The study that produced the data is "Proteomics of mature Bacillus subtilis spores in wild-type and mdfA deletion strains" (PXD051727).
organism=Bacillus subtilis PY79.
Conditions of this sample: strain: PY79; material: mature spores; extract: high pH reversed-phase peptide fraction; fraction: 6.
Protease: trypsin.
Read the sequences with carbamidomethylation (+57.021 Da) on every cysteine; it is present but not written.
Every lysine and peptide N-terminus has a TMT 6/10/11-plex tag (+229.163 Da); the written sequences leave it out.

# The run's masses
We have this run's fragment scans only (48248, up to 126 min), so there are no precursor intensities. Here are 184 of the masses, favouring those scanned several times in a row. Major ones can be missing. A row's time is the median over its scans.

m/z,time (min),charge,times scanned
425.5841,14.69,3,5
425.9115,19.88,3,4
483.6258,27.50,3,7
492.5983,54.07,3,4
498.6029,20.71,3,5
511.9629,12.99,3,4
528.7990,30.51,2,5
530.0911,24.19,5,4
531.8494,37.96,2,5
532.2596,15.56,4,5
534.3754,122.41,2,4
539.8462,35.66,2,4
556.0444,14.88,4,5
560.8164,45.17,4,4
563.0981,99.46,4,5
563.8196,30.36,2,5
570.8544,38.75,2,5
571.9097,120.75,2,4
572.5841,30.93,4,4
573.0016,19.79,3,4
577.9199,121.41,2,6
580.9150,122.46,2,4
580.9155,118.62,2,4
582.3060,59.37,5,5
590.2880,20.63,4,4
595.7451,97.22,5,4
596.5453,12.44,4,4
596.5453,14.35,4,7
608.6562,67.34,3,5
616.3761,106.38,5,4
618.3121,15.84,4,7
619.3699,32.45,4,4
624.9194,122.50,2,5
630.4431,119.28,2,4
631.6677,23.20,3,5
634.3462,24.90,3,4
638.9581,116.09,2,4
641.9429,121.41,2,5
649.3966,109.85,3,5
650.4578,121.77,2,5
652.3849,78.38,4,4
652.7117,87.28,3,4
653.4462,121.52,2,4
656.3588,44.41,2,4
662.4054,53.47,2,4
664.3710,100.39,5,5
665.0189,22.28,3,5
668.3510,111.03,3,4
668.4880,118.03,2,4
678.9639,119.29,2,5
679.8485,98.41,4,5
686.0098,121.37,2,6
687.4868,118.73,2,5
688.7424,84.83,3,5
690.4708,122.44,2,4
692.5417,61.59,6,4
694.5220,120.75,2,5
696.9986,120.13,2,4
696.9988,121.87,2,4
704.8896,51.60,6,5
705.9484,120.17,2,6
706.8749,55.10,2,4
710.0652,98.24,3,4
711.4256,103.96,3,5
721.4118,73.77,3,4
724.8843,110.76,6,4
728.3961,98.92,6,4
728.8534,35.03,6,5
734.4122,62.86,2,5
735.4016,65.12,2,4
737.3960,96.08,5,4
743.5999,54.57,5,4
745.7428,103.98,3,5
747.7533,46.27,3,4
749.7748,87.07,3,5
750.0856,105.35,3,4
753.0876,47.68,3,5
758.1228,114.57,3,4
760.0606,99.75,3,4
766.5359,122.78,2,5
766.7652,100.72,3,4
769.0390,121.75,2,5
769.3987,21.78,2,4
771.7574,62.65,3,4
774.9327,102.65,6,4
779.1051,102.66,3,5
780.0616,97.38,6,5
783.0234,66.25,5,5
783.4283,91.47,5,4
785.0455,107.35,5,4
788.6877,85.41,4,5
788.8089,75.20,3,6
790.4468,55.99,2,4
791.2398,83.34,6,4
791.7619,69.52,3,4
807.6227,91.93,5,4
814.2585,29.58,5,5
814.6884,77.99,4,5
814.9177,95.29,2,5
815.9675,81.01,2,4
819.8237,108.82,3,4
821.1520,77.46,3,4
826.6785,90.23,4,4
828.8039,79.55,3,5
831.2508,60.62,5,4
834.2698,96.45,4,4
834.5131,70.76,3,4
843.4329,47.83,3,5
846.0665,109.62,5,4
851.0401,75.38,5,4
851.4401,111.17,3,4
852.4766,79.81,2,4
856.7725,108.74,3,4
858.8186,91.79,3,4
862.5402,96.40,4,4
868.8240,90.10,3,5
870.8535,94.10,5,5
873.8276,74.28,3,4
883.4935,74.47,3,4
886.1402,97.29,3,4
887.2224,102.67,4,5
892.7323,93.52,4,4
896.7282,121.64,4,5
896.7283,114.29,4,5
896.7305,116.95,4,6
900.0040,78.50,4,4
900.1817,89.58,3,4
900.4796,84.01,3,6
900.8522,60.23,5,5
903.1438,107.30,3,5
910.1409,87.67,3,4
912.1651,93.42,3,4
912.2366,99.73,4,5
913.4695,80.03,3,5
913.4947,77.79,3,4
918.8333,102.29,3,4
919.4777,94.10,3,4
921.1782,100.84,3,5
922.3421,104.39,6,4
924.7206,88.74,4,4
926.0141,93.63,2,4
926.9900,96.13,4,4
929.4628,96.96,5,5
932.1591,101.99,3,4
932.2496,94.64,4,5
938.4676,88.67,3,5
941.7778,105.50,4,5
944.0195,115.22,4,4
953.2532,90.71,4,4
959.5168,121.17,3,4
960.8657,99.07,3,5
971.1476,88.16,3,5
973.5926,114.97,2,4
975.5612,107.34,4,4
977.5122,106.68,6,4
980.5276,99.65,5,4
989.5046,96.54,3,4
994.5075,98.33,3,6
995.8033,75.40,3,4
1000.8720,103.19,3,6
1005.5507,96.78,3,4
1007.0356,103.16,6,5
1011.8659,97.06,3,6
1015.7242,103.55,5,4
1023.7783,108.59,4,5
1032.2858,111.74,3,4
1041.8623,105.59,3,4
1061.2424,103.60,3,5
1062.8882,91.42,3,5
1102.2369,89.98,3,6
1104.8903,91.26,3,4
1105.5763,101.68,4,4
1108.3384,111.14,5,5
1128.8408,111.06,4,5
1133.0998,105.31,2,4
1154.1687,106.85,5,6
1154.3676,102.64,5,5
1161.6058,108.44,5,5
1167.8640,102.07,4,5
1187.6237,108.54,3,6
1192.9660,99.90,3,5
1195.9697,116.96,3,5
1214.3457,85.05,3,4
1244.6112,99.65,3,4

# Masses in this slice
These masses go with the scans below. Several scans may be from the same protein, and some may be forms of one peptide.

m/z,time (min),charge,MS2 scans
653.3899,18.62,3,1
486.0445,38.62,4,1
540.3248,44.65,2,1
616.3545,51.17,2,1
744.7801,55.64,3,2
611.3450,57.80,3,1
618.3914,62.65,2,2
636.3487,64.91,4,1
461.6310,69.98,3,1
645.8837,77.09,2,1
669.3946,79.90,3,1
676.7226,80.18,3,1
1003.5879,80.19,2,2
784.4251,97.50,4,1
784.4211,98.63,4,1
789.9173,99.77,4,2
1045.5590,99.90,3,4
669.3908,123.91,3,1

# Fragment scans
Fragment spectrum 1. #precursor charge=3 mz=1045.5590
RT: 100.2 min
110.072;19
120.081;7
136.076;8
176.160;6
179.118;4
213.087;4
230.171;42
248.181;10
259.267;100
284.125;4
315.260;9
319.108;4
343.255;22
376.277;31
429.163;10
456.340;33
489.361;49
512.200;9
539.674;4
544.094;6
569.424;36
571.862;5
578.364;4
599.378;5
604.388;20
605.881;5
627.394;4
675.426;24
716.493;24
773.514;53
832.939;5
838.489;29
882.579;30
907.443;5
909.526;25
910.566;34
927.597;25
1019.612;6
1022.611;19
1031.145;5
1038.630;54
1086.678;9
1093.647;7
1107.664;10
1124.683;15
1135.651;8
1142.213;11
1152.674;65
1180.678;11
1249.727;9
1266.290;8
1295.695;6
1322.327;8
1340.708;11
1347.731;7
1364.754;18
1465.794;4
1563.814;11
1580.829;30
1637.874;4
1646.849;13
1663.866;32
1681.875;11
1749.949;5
Potential peptides:
1. ILIFGHQNPDTDTICSAIAYADLK (prob. 99%)
Source protein: Manganese-dependent inorganic pyrophosphatase (ppaC, P37487)
Annotation:
1152.67 b8
1038.63 b7
773.51 b5
489.36 y2
230.17 cleaved tag
569.42 b3
910.57 b6
456.34 b2
1663.87 b13-H2O
376.28 y1
1580.83 b12
882.58 a6
838.49 y5
909.53 y6
716.49 b4
675.43 y4
343.26 b1
604.39 y3
1022.61 y7
110.07 Imm-H
1364.75 b10
1124.68 a8
1340.71 y10
1681.88 b13
1563.81 b12-NH3
1180.68 y9
429.16 internal PDTD
315.26 a1
1249.73 b9
1135.65 b8-NH3
136.08 Imm-Y
1093.65 y8
120.08 Imm-F
1347.73 b10-NH3
319.11 internal CSA
1465.79 b11
213.09 internal PD

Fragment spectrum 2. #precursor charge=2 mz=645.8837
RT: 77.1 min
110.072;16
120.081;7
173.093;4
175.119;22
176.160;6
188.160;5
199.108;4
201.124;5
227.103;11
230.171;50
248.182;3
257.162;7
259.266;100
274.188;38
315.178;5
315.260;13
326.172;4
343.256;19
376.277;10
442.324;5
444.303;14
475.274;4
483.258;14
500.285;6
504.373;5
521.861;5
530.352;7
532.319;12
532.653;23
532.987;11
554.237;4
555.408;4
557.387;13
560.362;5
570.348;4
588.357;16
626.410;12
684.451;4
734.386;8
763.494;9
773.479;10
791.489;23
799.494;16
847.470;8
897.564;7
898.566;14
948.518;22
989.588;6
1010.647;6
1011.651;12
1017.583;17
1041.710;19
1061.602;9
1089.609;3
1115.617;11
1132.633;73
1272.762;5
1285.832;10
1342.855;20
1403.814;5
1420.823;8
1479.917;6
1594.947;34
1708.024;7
Potential peptides:
1. LTLSFPEVR (prob. 99%)
Source protein: Orotate phosphoribosyltransferase (pyrE, P25972)
Annotation:
230.17 cleaved tag
274.19 y2
791.49 b5
175.12 y1
948.52 y8
343.26 b1
1017.58 b7
483.26 y4-NH3
444.30 b2
557.39 b3
315.26 a1
626.41 b4-H2O
773.48 b5-H2O
763.49 a5
847.47 y7
734.39 y6
120.08 Imm-F
257.16 y2-NH3
500.29 y4
989.59 a7
315.18 y5-H2O++
326.17 internal PEV

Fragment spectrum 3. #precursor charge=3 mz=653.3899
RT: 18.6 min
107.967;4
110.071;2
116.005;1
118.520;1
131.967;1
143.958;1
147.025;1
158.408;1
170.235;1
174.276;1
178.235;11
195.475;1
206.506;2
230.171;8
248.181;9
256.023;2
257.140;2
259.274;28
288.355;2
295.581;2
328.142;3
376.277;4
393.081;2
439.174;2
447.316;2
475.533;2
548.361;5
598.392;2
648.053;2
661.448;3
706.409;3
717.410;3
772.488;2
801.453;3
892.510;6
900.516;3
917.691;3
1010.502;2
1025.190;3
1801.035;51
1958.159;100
Potential peptides: no confident match

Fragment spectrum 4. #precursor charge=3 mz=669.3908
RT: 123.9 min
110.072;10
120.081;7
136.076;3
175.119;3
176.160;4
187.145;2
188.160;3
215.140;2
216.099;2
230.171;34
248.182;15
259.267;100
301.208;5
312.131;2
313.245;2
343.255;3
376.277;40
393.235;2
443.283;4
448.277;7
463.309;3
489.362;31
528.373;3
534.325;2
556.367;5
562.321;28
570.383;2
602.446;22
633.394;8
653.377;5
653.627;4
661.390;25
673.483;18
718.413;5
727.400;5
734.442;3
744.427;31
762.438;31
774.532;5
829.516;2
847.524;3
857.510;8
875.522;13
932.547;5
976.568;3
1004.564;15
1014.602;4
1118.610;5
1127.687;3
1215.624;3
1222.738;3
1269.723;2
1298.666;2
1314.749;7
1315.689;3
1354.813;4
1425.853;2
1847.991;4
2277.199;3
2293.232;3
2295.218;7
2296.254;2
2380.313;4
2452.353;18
Potential peptides:
1. AFNVTLENNTALLK (prob. 90%)
Source protein: Manganese-dependent inorganic pyrophosphatase (ppaC, P37487)
Annotation:
376.28 y1
230.17 cleaved tag
744.43 b5-H2O
489.36 y2
762.44 b5
562.32 b3
661.39 b4
602.45 y3
673.48 y4
1004.56 b7
875.52 b6
857.51 b6-H2O
633.39 a4
120.08 Imm-F
448.28 b2
774.53 y5
1118.61 b8
301.21 b1
1315.69 b10-H2O
976.57 a7
847.52 a6
734.44 a5
1215.62 b9-NH3
215.14 internal TL
216.10 internal NT
534.33 a3
187.15 internal TL-CO

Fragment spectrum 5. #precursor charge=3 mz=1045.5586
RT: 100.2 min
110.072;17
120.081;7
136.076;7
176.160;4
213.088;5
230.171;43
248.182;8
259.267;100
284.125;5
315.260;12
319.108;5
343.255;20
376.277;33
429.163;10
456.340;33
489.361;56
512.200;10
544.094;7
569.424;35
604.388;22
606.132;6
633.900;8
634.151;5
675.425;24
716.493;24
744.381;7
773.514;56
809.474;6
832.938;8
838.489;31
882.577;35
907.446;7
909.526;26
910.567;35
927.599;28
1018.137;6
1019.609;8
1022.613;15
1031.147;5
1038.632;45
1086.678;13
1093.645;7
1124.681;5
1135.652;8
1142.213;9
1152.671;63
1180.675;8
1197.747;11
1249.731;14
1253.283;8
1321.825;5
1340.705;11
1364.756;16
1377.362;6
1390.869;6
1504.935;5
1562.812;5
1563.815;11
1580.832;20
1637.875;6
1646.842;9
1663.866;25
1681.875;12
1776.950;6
Same precursor as scan 1 and at about the same time. Recurring here: that scan's y3, y4, y5, y6, y7, y8, y9 and y10.
Potential peptides:
1. ILIFGHQNPDTDTICSAIAYADLK (prob. 99%)
Source protein: Manganese-dependent inorganic pyrophosphatase (ppaC, P37487)
Annotation:
1152.67 b8
489.36 y2
773.51 b5
1038.63 b7
230.17 cleaved tag
910.57 b6
882.58 a6
569.42 b3
376.28 y1
456.34 b2
838.49 y5
909.53 y6
1663.87 b13-H2O
716.49 b4
675.43 y4
604.39 y3
343.26 b1
1580.83 b12
110.07 Imm-H
1364.76 b10
1022.61 y7
1249.73 b9
315.26 a1
1681.88 b13
1340.71 y10
1563.82 b12-NH3
429.16 internal PDTD
1180.68 y9
1135.65 b8-NH3
120.08 Imm-F
136.08 Imm-Y
1093.65 y8
1776.95 b14-H2O
319.11 internal CSA
213.09 internal PD
1124.68 a8
1562.81 b12-H2O

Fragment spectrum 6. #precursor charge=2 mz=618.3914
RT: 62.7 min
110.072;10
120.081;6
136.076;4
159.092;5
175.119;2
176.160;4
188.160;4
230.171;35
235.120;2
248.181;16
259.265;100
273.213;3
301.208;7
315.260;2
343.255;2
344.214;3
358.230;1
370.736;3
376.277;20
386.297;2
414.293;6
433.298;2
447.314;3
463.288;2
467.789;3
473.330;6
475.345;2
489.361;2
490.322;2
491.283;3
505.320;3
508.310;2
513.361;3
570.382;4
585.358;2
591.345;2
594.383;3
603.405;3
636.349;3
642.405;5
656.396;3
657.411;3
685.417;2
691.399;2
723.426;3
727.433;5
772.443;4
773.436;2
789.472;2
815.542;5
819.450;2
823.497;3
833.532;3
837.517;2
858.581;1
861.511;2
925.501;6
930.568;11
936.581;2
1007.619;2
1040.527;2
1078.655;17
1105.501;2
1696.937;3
Potential peptides:
1. ALVEFAK (prob. 99%)
Source protein: Uncharacterized N-acetyltransferase YlbP (ylbP, O34468)
Annotation:
230.17 cleaved tag
376.28 y1
301.21 b1
414.29 b2
120.08 Imm-F
642.41 b4
273.21 a1
447.31 y2
513.36 b3
594.38 y3
723.43 y4
789.47 b5
386.30 a2

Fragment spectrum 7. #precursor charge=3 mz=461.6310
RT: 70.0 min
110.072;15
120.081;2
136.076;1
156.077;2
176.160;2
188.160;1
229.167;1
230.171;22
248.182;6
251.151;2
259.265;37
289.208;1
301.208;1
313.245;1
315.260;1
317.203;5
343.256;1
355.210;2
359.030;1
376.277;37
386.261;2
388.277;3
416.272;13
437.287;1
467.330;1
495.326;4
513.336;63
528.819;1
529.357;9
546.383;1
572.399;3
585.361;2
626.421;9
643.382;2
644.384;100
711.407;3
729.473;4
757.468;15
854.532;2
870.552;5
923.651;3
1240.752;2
Potential peptides:
1. SVLDILHK (prob. 99%)
Source protein: 3-dehydroquinate dehydratase (aroD, P35146)
Annotation:
644.38 b4
513.34 y2
376.28 y1
230.17 cleaved tag
110.07 Imm-H
757.47 b5
416.27 b2
626.42 y3
529.36 b3
317.20 b1
870.55 b6
495.33 y2-H2O
729.47 a5
388.28 a2
251.15 internal LH
854.53 y5
289.21 a1

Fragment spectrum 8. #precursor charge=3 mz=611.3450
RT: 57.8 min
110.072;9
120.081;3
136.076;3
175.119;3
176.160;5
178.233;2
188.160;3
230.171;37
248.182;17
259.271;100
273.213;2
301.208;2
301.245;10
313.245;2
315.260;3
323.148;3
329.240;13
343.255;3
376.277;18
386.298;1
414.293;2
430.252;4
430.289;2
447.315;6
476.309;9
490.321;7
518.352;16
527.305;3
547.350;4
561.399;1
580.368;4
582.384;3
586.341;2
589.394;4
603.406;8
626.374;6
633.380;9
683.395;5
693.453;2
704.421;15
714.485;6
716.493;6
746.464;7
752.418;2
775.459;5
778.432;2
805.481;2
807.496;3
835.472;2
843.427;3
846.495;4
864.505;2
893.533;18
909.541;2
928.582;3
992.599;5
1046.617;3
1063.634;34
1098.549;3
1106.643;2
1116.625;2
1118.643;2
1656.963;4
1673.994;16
Potential peptides:
1. AEPVGCTATILNK (prob. 90%)
Source protein: Manganese-dependent inorganic pyrophosphatase (ppaC, P37487)
Annotation:
230.17 cleaved tag
376.28 y1
603.41 y3
490.32 y2
626.37 b4
716.49 y4
683.40 b5
430.25 b2
1098.55 b9-H2O
843.43 b6
527.31 b3
273.21 a1
301.21 b1
Another precursor seems to contribute: VFIDAAK/2 at m/z 611.38, with y2 447.32, b2 476.31, y3 518.35, b3 589.39, y4 633.38, b4 704.42, y5 746.46, b5 775.46, b6 846.50, y6 893.53

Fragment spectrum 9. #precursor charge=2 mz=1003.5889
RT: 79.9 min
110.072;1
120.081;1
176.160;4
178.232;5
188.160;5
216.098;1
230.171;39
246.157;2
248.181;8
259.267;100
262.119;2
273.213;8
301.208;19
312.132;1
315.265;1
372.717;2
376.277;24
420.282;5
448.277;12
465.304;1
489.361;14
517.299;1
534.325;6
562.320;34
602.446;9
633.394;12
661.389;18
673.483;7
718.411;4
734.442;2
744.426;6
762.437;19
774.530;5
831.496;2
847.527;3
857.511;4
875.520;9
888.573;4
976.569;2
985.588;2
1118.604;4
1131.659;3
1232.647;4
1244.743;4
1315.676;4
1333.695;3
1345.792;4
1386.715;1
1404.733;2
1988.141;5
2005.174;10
The same neutral mass as scan 4, at another charge, but 44 min earlier. Recurring here: scan 4's b5, b6, b8, y1, y2, y3, y4 and y5.
Potential peptides:
1. AFNVTLENNTALLK (prob. 99%)
Source protein: Manganese-dependent inorganic pyrophosphatase (ppaC, P37487)
Annotation:
230.17 cleaved tag
562.32 b3
376.28 y1
762.44 b5
301.21 b1
661.39 b4
489.36 y2
633.39 a4
448.28 b2
602.45 y3
875.52 b6
273.21 a1
673.48 y4
534.33 a3
744.43 b5-H2O
420.28 a2
774.53 y5
1345.79 y10
1244.74 y9
1232.65 b9
888.57 y6
1315.68 b10-H2O
857.51 b6-H2O
1118.60 b8
1131.66 y8
1333.70 b10
847.53 a6
262.12 internal FN
734.44 a5
985.59 y7-NH3
1404.73 b11
1386.72 b11-H2O
120.08 Imm-F
216.10 internal NT

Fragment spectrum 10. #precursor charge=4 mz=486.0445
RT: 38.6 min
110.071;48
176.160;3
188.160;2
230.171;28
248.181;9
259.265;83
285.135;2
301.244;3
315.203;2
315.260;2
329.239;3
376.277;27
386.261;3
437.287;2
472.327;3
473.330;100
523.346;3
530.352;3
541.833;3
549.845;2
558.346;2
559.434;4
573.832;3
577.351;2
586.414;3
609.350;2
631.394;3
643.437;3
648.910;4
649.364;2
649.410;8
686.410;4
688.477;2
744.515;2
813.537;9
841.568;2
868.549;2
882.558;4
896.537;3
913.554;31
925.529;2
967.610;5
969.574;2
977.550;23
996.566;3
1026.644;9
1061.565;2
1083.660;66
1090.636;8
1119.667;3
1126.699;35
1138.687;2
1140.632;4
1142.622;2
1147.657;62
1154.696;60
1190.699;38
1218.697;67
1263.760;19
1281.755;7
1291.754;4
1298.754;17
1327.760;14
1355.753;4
Potential peptides:
1. KM[Oxidation]QDLGAHIPK (prob. 99%)
Source protein: 3-dehydroquinate dehydratase (aroD, P35146)
Annotation:
473.33 y2
1218.70 b7
1083.66 b6-CH4SO
1147.66 b6
1154.70 b7-CH4SO
110.07 Imm-H
1190.70 a7
913.55 b4-CH4SO
230.17 cleaved tag
376.28 y1
977.55 b4
1327.76 a8
1026.64 b5-CH4SO
1090.64 b5
559.43 a1
1355.75 b8
1291.75 b8-CH4SO
1119.67 a6
586.41 y3

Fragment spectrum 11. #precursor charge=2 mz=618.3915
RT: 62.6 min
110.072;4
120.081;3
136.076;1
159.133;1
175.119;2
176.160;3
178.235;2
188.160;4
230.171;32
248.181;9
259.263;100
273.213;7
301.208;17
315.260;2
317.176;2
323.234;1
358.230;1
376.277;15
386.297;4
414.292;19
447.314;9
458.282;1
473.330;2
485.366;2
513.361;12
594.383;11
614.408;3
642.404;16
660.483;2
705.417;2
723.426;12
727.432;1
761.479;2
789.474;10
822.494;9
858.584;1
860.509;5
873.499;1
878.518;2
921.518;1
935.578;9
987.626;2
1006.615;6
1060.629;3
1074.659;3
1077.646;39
Same precursor as scan 6 and at about the same time. Shared peaks include that scan's b2, b3, b4, b5, y1, y2, y3 and y4.
Potential peptides:
1. ALVEFAK (prob. 99%)
Source protein: Uncharacterized N-acetyltransferase YlbP (ylbP, O34468)
Annotation:
230.17 cleaved tag
414.29 b2
301.21 b1
642.40 b4
376.28 y1
723.43 y4
513.36 b3
594.38 y3
789.47 b5
822.49 y5
935.58 y6
447.31 y2
273.21 a1
860.51 b6
386.30 a2
120.08 Imm-F
614.41 a4
485.37 a3
705.42 y4-H2O
761.48 a5

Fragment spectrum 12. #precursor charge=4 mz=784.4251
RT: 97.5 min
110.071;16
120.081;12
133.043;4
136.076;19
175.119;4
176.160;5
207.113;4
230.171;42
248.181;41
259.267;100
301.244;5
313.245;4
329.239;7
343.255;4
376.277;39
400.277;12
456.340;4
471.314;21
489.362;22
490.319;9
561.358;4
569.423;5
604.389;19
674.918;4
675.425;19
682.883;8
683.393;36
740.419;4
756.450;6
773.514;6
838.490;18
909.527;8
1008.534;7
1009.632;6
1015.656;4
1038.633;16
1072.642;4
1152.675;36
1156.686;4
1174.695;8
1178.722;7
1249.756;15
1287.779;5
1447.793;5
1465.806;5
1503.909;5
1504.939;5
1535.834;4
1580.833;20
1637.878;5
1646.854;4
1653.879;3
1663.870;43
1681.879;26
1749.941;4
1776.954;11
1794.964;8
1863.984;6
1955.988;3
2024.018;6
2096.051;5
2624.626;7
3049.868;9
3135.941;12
The same neutral mass as scan 1, at another charge, but 3 min earlier. The peaks in common include scan 1's b12, b13, y1, y2, y3, y4, y5 and y6.
Potential peptides:
1. ILIFGHQNPDTDTICSAIAYADLK (prob. 90%)
Source protein: Manganese-dependent inorganic pyrophosphatase (ppaC, P37487)
Annotation:
1663.87 b13-H2O
230.17 cleaved tag
376.28 y1
1152.68 b8
1681.88 b13
489.36 y2
1580.83 b12
136.08 Imm-Y
675.43 y4
604.39 y3
838.49 y5
110.07 Imm-H
1038.63 b7
120.08 Imm-F
1776.95 b14-H2O
909.53 y6
1794.96 b14
682.88 b10++
2024.02 b16-H2O
773.51 b5
1447.79 b11-H2O
1465.81 b11
2096.05 b17-NH3
569.42 b3
456.34 b2
343.26 b1
133.04 Imm-C(cam)
1653.88 a13

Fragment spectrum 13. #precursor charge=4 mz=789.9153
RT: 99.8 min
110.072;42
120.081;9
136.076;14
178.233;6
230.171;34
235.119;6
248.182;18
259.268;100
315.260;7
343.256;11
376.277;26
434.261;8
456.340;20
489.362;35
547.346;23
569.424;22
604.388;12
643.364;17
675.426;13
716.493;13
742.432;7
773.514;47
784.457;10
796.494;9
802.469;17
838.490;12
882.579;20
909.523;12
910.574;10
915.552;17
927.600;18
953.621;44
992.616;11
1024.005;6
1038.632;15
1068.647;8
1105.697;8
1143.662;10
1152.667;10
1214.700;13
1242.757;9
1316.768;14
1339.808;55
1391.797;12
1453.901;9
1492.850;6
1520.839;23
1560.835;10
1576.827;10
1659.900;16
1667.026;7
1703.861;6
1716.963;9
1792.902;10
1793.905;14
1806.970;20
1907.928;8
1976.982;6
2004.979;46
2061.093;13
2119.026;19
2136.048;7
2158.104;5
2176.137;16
Compared with scan 12, this peptide measures about 21.96 Da heavier. Shared peaks include scan 12's b7, b8, y1, y2, y3, y4, y5 and y6. Shifted by that mass: scan 12's b13 to 1703.86.
Potential peptides:
1. ILIFGHQNPDTDTICSAIAYADLK plus a sodium ion in place of a proton (+21.982 Da), site not determined (prob. 90%)
Source protein: Manganese-dependent inorganic pyrophosphatase (ppaC, P37487)
Annotation:
773.51 b5
2004.98 y16
110.07 Imm-H
489.36 y2
230.17 cleaved tag
376.28 y1
569.42 b3
882.58 a6
456.34 b2
2119.03 y17
1038.63 b7
1793.91 y14 13C
136.08 Imm-Y
675.43 y4
716.49 b4
604.39 y3
909.52 y6
838.49 y5
343.26 b1
1152.67 b8
910.57 b6
1792.90 y14
120.08 Imm-F
1907.93 y15
315.26 a1
1703.86 b13
1976.98 b15

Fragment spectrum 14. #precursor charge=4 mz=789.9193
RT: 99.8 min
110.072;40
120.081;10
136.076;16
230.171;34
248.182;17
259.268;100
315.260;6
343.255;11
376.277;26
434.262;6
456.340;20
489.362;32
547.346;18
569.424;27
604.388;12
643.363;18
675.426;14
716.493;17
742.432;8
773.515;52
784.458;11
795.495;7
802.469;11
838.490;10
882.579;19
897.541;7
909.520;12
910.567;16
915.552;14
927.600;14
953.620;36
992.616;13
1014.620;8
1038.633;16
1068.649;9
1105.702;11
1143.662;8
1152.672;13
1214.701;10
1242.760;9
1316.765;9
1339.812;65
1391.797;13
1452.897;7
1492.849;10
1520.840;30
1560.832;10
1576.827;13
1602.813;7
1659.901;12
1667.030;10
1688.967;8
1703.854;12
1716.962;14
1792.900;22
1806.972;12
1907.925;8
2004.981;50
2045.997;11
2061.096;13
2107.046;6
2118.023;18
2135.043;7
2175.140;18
Same precursor as scan 13 and at about the same time. Recurring here: scan 13's y2, y3, y4, y5, y6, y14, y15 and y16.
Potential peptides:
1. ILIFGHQNPDTDTICSAIAYADLK, carrying a sodium ion in place of a proton (+21.982 Da) at an undetermined site (prob. 90%)
Source protein: Manganese-dependent inorganic pyrophosphatase (ppaC, P37487)
Annotation:
773.52 b5
2004.98 y16
110.07 Imm-H
230.17 cleaved tag
489.36 y2
569.42 b3
376.28 y1
1792.90 y14
456.34 b2
882.58 a6
2118.02 b17-NH3
716.49 b4
910.57 b6
136.08 Imm-Y
1038.63 b7
675.43 y4
1152.67 b8
604.39 y3
909.52 y6
1703.85 b13
2046.00 b16-H2O
343.26 b1
838.49 y5
120.08 Imm-F
1907.93 y15
1602.81 b12
2135.04 b17
315.26 a1
2107.05 a17

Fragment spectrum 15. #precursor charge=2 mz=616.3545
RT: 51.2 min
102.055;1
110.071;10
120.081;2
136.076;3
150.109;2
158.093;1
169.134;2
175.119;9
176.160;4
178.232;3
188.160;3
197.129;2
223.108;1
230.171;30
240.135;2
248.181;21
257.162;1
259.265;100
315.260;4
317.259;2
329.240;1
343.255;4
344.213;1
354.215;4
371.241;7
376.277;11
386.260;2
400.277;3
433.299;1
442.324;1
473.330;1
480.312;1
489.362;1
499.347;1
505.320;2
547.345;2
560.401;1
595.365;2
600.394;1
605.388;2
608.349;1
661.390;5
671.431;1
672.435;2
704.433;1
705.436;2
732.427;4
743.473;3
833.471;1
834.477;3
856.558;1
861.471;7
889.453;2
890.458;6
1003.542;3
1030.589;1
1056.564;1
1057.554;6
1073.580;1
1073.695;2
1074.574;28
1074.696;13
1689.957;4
Potential peptides:
1. LGFNAEPVR (prob. 99%)
Source protein: Manganese-dependent inorganic pyrophosphatase (ppaC, P37487)
Annotation:
230.17 cleaved tag
175.12 y1
371.24 y3
861.47 b6
661.39 b4
354.22 y3-NH3
315.26 a1
732.43 b5
343.26 b1
400.28 b2
889.45 y8
547.35 b3
120.08 Imm-F
257.16 y2-NH3
158.09 y1-NH3
833.47 a6
704.43 a5
102.06 Imm-E

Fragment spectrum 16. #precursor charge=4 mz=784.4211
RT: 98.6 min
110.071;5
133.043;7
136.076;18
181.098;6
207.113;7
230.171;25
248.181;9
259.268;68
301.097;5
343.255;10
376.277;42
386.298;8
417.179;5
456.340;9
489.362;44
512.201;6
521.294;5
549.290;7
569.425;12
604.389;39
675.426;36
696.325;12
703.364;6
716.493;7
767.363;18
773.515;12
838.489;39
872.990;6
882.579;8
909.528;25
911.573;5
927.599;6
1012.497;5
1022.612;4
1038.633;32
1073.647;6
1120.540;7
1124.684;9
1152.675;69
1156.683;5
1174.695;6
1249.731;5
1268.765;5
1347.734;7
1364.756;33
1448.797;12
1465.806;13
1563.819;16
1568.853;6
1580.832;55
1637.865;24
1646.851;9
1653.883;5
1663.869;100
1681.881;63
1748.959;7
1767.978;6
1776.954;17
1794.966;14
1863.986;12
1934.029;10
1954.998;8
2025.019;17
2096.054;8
The same neutral mass as scan 1, in a different charge state, but 2 min earlier. The peaks in common include that scan's b13, y1, y2, y3, y4, y5, y6 and y7.
Potential peptides:
1. ILIFGHQNPDTDTICSAIAYADLK (prob. 99%)
Source protein: Manganese-dependent inorganic pyrophosphatase (ppaC, P37487)
Annotation:
1663.87 b13-H2O
1152.68 b8
1681.88 b13
1580.83 b12
489.36 y2
376.28 y1
604.39 y3
838.49 y5
675.43 y4
1364.76 b10
1038.63 b7
230.17 cleaved tag
909.53 y6
136.08 Imm-Y
2025.02 b16-NH3
1776.95 b14-H2O
1563.82 b12-NH3
1794.97 b14
1465.81 b11
773.52 b5
569.43 b3
343.26 b1
1124.68 a8
456.34 b2
2096.05 b17-NH3
1955.00 b15
716.49 b4
133.04 Imm-C(cam)
1347.73 b10-NH3
1249.73 b9
110.07 Imm-H
1653.88 a13
1022.61 y7

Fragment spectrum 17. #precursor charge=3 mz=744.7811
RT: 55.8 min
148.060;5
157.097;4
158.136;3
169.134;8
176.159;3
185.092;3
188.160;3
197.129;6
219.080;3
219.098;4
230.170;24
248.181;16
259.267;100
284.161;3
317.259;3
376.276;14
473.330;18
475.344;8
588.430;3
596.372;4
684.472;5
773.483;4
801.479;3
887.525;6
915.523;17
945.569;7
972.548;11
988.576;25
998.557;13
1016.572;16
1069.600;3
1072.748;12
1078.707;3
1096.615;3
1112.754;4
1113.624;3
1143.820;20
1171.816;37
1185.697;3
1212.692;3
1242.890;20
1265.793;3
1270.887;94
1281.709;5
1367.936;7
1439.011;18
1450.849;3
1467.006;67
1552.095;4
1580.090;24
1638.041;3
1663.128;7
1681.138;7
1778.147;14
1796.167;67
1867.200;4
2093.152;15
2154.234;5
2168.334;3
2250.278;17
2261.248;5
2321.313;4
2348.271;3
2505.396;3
Potential peptides:
1. KKQVVPVLTDAM[Oxidation]AE (prob. 99%)
Source protein: Manganese-dependent inorganic pyrophosphatase (ppaC, P37487)
Annotation:
1270.89 b5
1467.01 b7
1796.17 b10
1171.82 b4
1580.09 b8
230.17 cleaved tag
1143.82 a4
1242.89 a5
1439.01 a7
1778.15 b10-H2O
1072.75 b3
169.13 internal VP-CO
1663.13 b9-H2O
1367.94 b6
1681.14 b9
197.13 internal VP
684.47 b6++
148.06 y1
1867.20 b11
1552.10 a8
219.10 y2
219.08 internal AM[Oxidation]
Another precursor seems to contribute: RVQSTNTPVSPAPSEEKGEWFTKPK/5 at m/z 744.22, with y1 376.28, y2 473.33, b5 801.48, b6 915.52, b7 1016.57, y5 1078.71, b8 1113.62, b9 1212.69, y8 1450.85, y13 2250.28, y14 2321.31, y16 2505.40

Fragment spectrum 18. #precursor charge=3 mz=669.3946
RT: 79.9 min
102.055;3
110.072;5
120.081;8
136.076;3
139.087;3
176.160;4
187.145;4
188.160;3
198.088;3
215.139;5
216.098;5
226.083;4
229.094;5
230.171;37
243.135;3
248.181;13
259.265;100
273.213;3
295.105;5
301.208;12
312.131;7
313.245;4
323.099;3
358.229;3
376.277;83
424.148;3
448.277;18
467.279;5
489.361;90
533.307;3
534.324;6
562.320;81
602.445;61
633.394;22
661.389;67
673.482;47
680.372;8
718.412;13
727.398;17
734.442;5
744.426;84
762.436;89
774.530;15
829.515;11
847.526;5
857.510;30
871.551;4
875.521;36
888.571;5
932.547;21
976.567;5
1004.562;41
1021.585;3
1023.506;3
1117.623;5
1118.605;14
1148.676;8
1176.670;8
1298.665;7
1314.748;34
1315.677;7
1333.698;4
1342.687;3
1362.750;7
Same neutral mass as scan 9, in a different charge state and at about the same time. Shared peaks include scan 9's b8, b10, y1, y2, y3, y4, y5 and y6.
Potential peptides:
1. AFNVTLENNTALLK (prob. 99%)
Source protein: Manganese-dependent inorganic pyrophosphatase (ppaC, P37487)
Annotation:
489.36 y2
762.44 b5
744.43 b5-H2O
376.28 y1
562.32 b3
661.39 b4
602.45 y3
673.48 y4
1004.56 b7
230.17 cleaved tag
875.52 b6
857.51 b6-H2O
633.39 a4
448.28 b2
774.53 y5
1118.61 b8
301.21 b1
120.08 Imm-F
1315.68 b10-H2O
534.32 a3
847.53 a6
888.57 y6
734.44 a5
229.09 internal NN
216.10 internal NT
215.14 internal TL
976.57 a7
187.15 internal TL-CO
871.55 y6-NH3
1333.70 b10
198.09 internal NT-H2O
243.14 internal LE
102.06 Imm-E
273.21 a1

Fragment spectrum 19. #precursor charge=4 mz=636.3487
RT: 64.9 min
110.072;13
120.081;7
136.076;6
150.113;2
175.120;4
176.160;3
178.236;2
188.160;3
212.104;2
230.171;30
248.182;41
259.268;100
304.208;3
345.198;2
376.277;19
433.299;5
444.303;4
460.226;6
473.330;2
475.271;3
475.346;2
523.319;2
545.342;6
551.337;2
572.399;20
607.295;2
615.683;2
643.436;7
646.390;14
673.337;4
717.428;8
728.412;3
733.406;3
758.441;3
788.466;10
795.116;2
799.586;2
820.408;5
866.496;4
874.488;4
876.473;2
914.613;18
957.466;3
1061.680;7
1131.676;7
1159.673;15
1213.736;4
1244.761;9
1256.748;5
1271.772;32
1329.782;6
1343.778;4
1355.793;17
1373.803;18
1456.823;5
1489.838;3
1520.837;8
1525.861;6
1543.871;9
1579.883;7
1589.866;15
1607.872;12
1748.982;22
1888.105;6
Potential peptides:
1. TIYADRPIITM[Oxidation]SM[Oxidation]AATGLISR (prob. 90%)
Source protein: 3-dehydroquinate dehydratase (aroD, P35146)
Annotation:
230.17 cleaved tag
1373.80 b10
1355.79 b10-H2O
1589.87 b12-H2O
1159.67 b8
646.39 y6
1607.87 b12
788.47 y8
1543.87 b12-CH4SO
717.43 y7
1520.84 b11
1131.68 a8
1579.88 a12
545.34 y5
136.08 Imm-Y
175.12 y1
444.30 b2
475.27 b6++

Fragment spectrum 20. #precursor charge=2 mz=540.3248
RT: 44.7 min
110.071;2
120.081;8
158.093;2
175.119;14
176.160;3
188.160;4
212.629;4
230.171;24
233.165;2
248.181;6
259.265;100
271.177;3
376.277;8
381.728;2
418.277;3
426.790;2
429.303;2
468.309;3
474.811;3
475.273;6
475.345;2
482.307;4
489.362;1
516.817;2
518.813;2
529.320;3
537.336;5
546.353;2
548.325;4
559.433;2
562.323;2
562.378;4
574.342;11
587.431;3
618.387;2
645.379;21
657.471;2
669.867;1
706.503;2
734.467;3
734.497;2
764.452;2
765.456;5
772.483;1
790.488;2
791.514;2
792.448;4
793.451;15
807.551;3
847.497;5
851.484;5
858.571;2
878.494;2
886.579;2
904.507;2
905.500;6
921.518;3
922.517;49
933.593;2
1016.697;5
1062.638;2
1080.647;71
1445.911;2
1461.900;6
Potential peptides:
1. GSTVAFIR (prob. 99%)
Source protein: Dihydrofolate synthase/folylpolyglutamate synthase (folC, Q05865)
Annotation:
230.17 cleaved tag
645.38 b5
175.12 y1
574.34 b4
120.08 Imm-F
475.27 b3
792.45 b6
271.18 y2-NH3
158.09 y1-NH3
764.45 a6

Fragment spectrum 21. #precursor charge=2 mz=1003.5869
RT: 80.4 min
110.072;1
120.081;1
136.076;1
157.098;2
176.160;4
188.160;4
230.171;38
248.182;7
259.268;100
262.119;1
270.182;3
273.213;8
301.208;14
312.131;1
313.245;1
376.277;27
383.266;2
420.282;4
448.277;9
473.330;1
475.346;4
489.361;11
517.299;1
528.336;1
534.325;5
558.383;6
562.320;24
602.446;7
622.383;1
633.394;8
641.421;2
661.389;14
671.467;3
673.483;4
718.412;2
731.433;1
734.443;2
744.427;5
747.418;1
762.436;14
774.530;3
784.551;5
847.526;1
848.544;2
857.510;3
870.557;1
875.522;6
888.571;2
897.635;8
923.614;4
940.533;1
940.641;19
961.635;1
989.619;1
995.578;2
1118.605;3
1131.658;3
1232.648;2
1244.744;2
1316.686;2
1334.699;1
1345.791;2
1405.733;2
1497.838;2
The same neutral mass as scan 18, at another charge. Shared peaks include that scan's b6, b8, y1, y2, y3, y4, y5 and y6.
Potential peptides:
1. AFNVTLENNTALLK (prob. 99%)
Source protein: Manganese-dependent inorganic pyrophosphatase (ppaC, P37487)
Annotation:
230.17 cleaved tag
376.28 y1
562.32 b3
301.21 b1
661.39 b4
762.44 b5
489.36 y2
448.28 b2
273.21 a1
633.39 a4
602.45 y3
875.52 b6
534.33 a3
744.43 b5-H2O
673.48 y4
420.28 a2
774.53 y5
857.51 b6-H2O
1131.66 y8
1118.61 b8
888.57 y6
734.44 a5
1232.65 b9
1345.79 y10
1244.74 y9
847.53 a6
870.56 y6-H2O
262.12 internal FN
120.08 Imm-F

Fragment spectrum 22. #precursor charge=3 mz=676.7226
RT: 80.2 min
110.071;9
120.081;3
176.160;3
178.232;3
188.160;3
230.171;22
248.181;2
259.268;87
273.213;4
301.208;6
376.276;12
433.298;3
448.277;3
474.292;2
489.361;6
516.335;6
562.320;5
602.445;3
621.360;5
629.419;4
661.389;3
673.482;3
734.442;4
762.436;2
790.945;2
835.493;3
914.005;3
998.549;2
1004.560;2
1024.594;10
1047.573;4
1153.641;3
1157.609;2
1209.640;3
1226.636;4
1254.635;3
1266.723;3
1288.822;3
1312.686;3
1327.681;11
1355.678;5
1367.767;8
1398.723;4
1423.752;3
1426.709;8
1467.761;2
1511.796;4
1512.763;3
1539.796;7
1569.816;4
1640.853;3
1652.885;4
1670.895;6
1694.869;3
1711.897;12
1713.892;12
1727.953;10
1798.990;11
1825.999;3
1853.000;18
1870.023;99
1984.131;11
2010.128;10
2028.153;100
Potential peptides: unidentified

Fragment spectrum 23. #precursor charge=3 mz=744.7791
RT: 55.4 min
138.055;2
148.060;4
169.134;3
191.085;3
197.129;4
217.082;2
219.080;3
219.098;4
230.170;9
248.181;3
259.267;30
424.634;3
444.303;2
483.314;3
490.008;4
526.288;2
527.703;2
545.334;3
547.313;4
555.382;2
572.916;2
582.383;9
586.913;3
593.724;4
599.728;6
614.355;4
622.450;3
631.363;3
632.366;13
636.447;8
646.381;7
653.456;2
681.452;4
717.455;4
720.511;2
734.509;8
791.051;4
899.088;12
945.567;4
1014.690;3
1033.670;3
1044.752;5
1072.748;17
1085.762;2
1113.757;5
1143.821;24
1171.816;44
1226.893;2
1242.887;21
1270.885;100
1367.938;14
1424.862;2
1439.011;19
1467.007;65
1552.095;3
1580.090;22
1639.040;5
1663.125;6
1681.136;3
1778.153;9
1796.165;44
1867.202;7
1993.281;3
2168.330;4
Same precursor as scan 17 and at about the same time. Recurring here: scan 17's b6, b7, b8, b9, b10, b11, y1 and y2.
Potential peptides:
1. KKQVVPVLTDAM[Oxidation]AE (prob. 99%)
Source protein: Manganese-dependent inorganic pyrophosphatase (ppaC, P37487)
Annotation:
1270.89 b5
1467.01 b7
1796.17 b10
1171.82 b4
1143.82 a4
1580.09 b8
1242.89 a5
1439.01 a7
1072.75 b3
1367.94 b6
1778.15 b10-H2O
230.17 cleaved tag
1867.20 b11
1663.13 b9-H2O
1044.75 a3
148.06 y1
219.10 y2
197.13 internal VP
219.08 internal AM[Oxidation]
1681.14 b9
1552.10 a8
169.13 internal VP-CO
191.09 internal AM[Oxidation]-CO
526.29 internal PVLTD
217.08 internal TD

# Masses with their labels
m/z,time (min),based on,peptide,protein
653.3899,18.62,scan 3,unknown,-
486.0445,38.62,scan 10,KM[Oxidation]QDLGAHIPK,aroD
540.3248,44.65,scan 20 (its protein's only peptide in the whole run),GSTVAFIR,folC (rests on one peptide)
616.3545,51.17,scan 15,LGFNAEPVR,ppaC
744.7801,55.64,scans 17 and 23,KKQVVPVLTDAM[Oxidation]AE,ppaC
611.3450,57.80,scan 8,AEPVGCTATILNK,ppaC
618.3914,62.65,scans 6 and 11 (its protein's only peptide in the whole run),ALVEFAK,ylbP (rests on one peptide)
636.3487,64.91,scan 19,TIYADRPIITM[Oxidation]SM[Oxidation]AATGLISR,aroD
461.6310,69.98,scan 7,SVLDILHK,aroD
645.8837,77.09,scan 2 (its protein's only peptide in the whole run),LTLSFPEVR,pyrE (rests on one peptide)
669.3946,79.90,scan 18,AFNVTLENNTALLK,ppaC
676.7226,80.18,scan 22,unknown,-
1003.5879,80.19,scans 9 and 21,AFNVTLENNTALLK,ppaC
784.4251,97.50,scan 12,ILIFGHQNPDTDTICSAIAYADLK,ppaC
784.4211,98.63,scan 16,ILIFGHQNPDTDTICSAIAYADLK,ppaC
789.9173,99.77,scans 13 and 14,ILIFGHQNPDTDTICSAIAYADLK + a sodium ion in place of a proton (+21.982 Da) (site open),ppaC
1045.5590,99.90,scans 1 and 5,ILIFGHQNPDTDTICSAIAYADLK,ppaC
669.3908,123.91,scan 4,AFNVTLENNTALLK,ppaC

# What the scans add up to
- Scans 1, 4, 5, 8, 9, 12, 13, 14, 15, 16, 17, 18, 21 and 23: 5 peptides of Manganese-dependent inorganic pyrophosphatase (ppaC, P37487). These scans cover residues 4-27, 30-38, 113-125, 277-290 and 296-309 of its 309 residues.
- Scans 7, 10 and 19: 3 peptides of 3-dehydroquinate dehydratase (aroD, P35146). These scans cover residues 160-170, 193-213 and 244-251 of its 255 residues.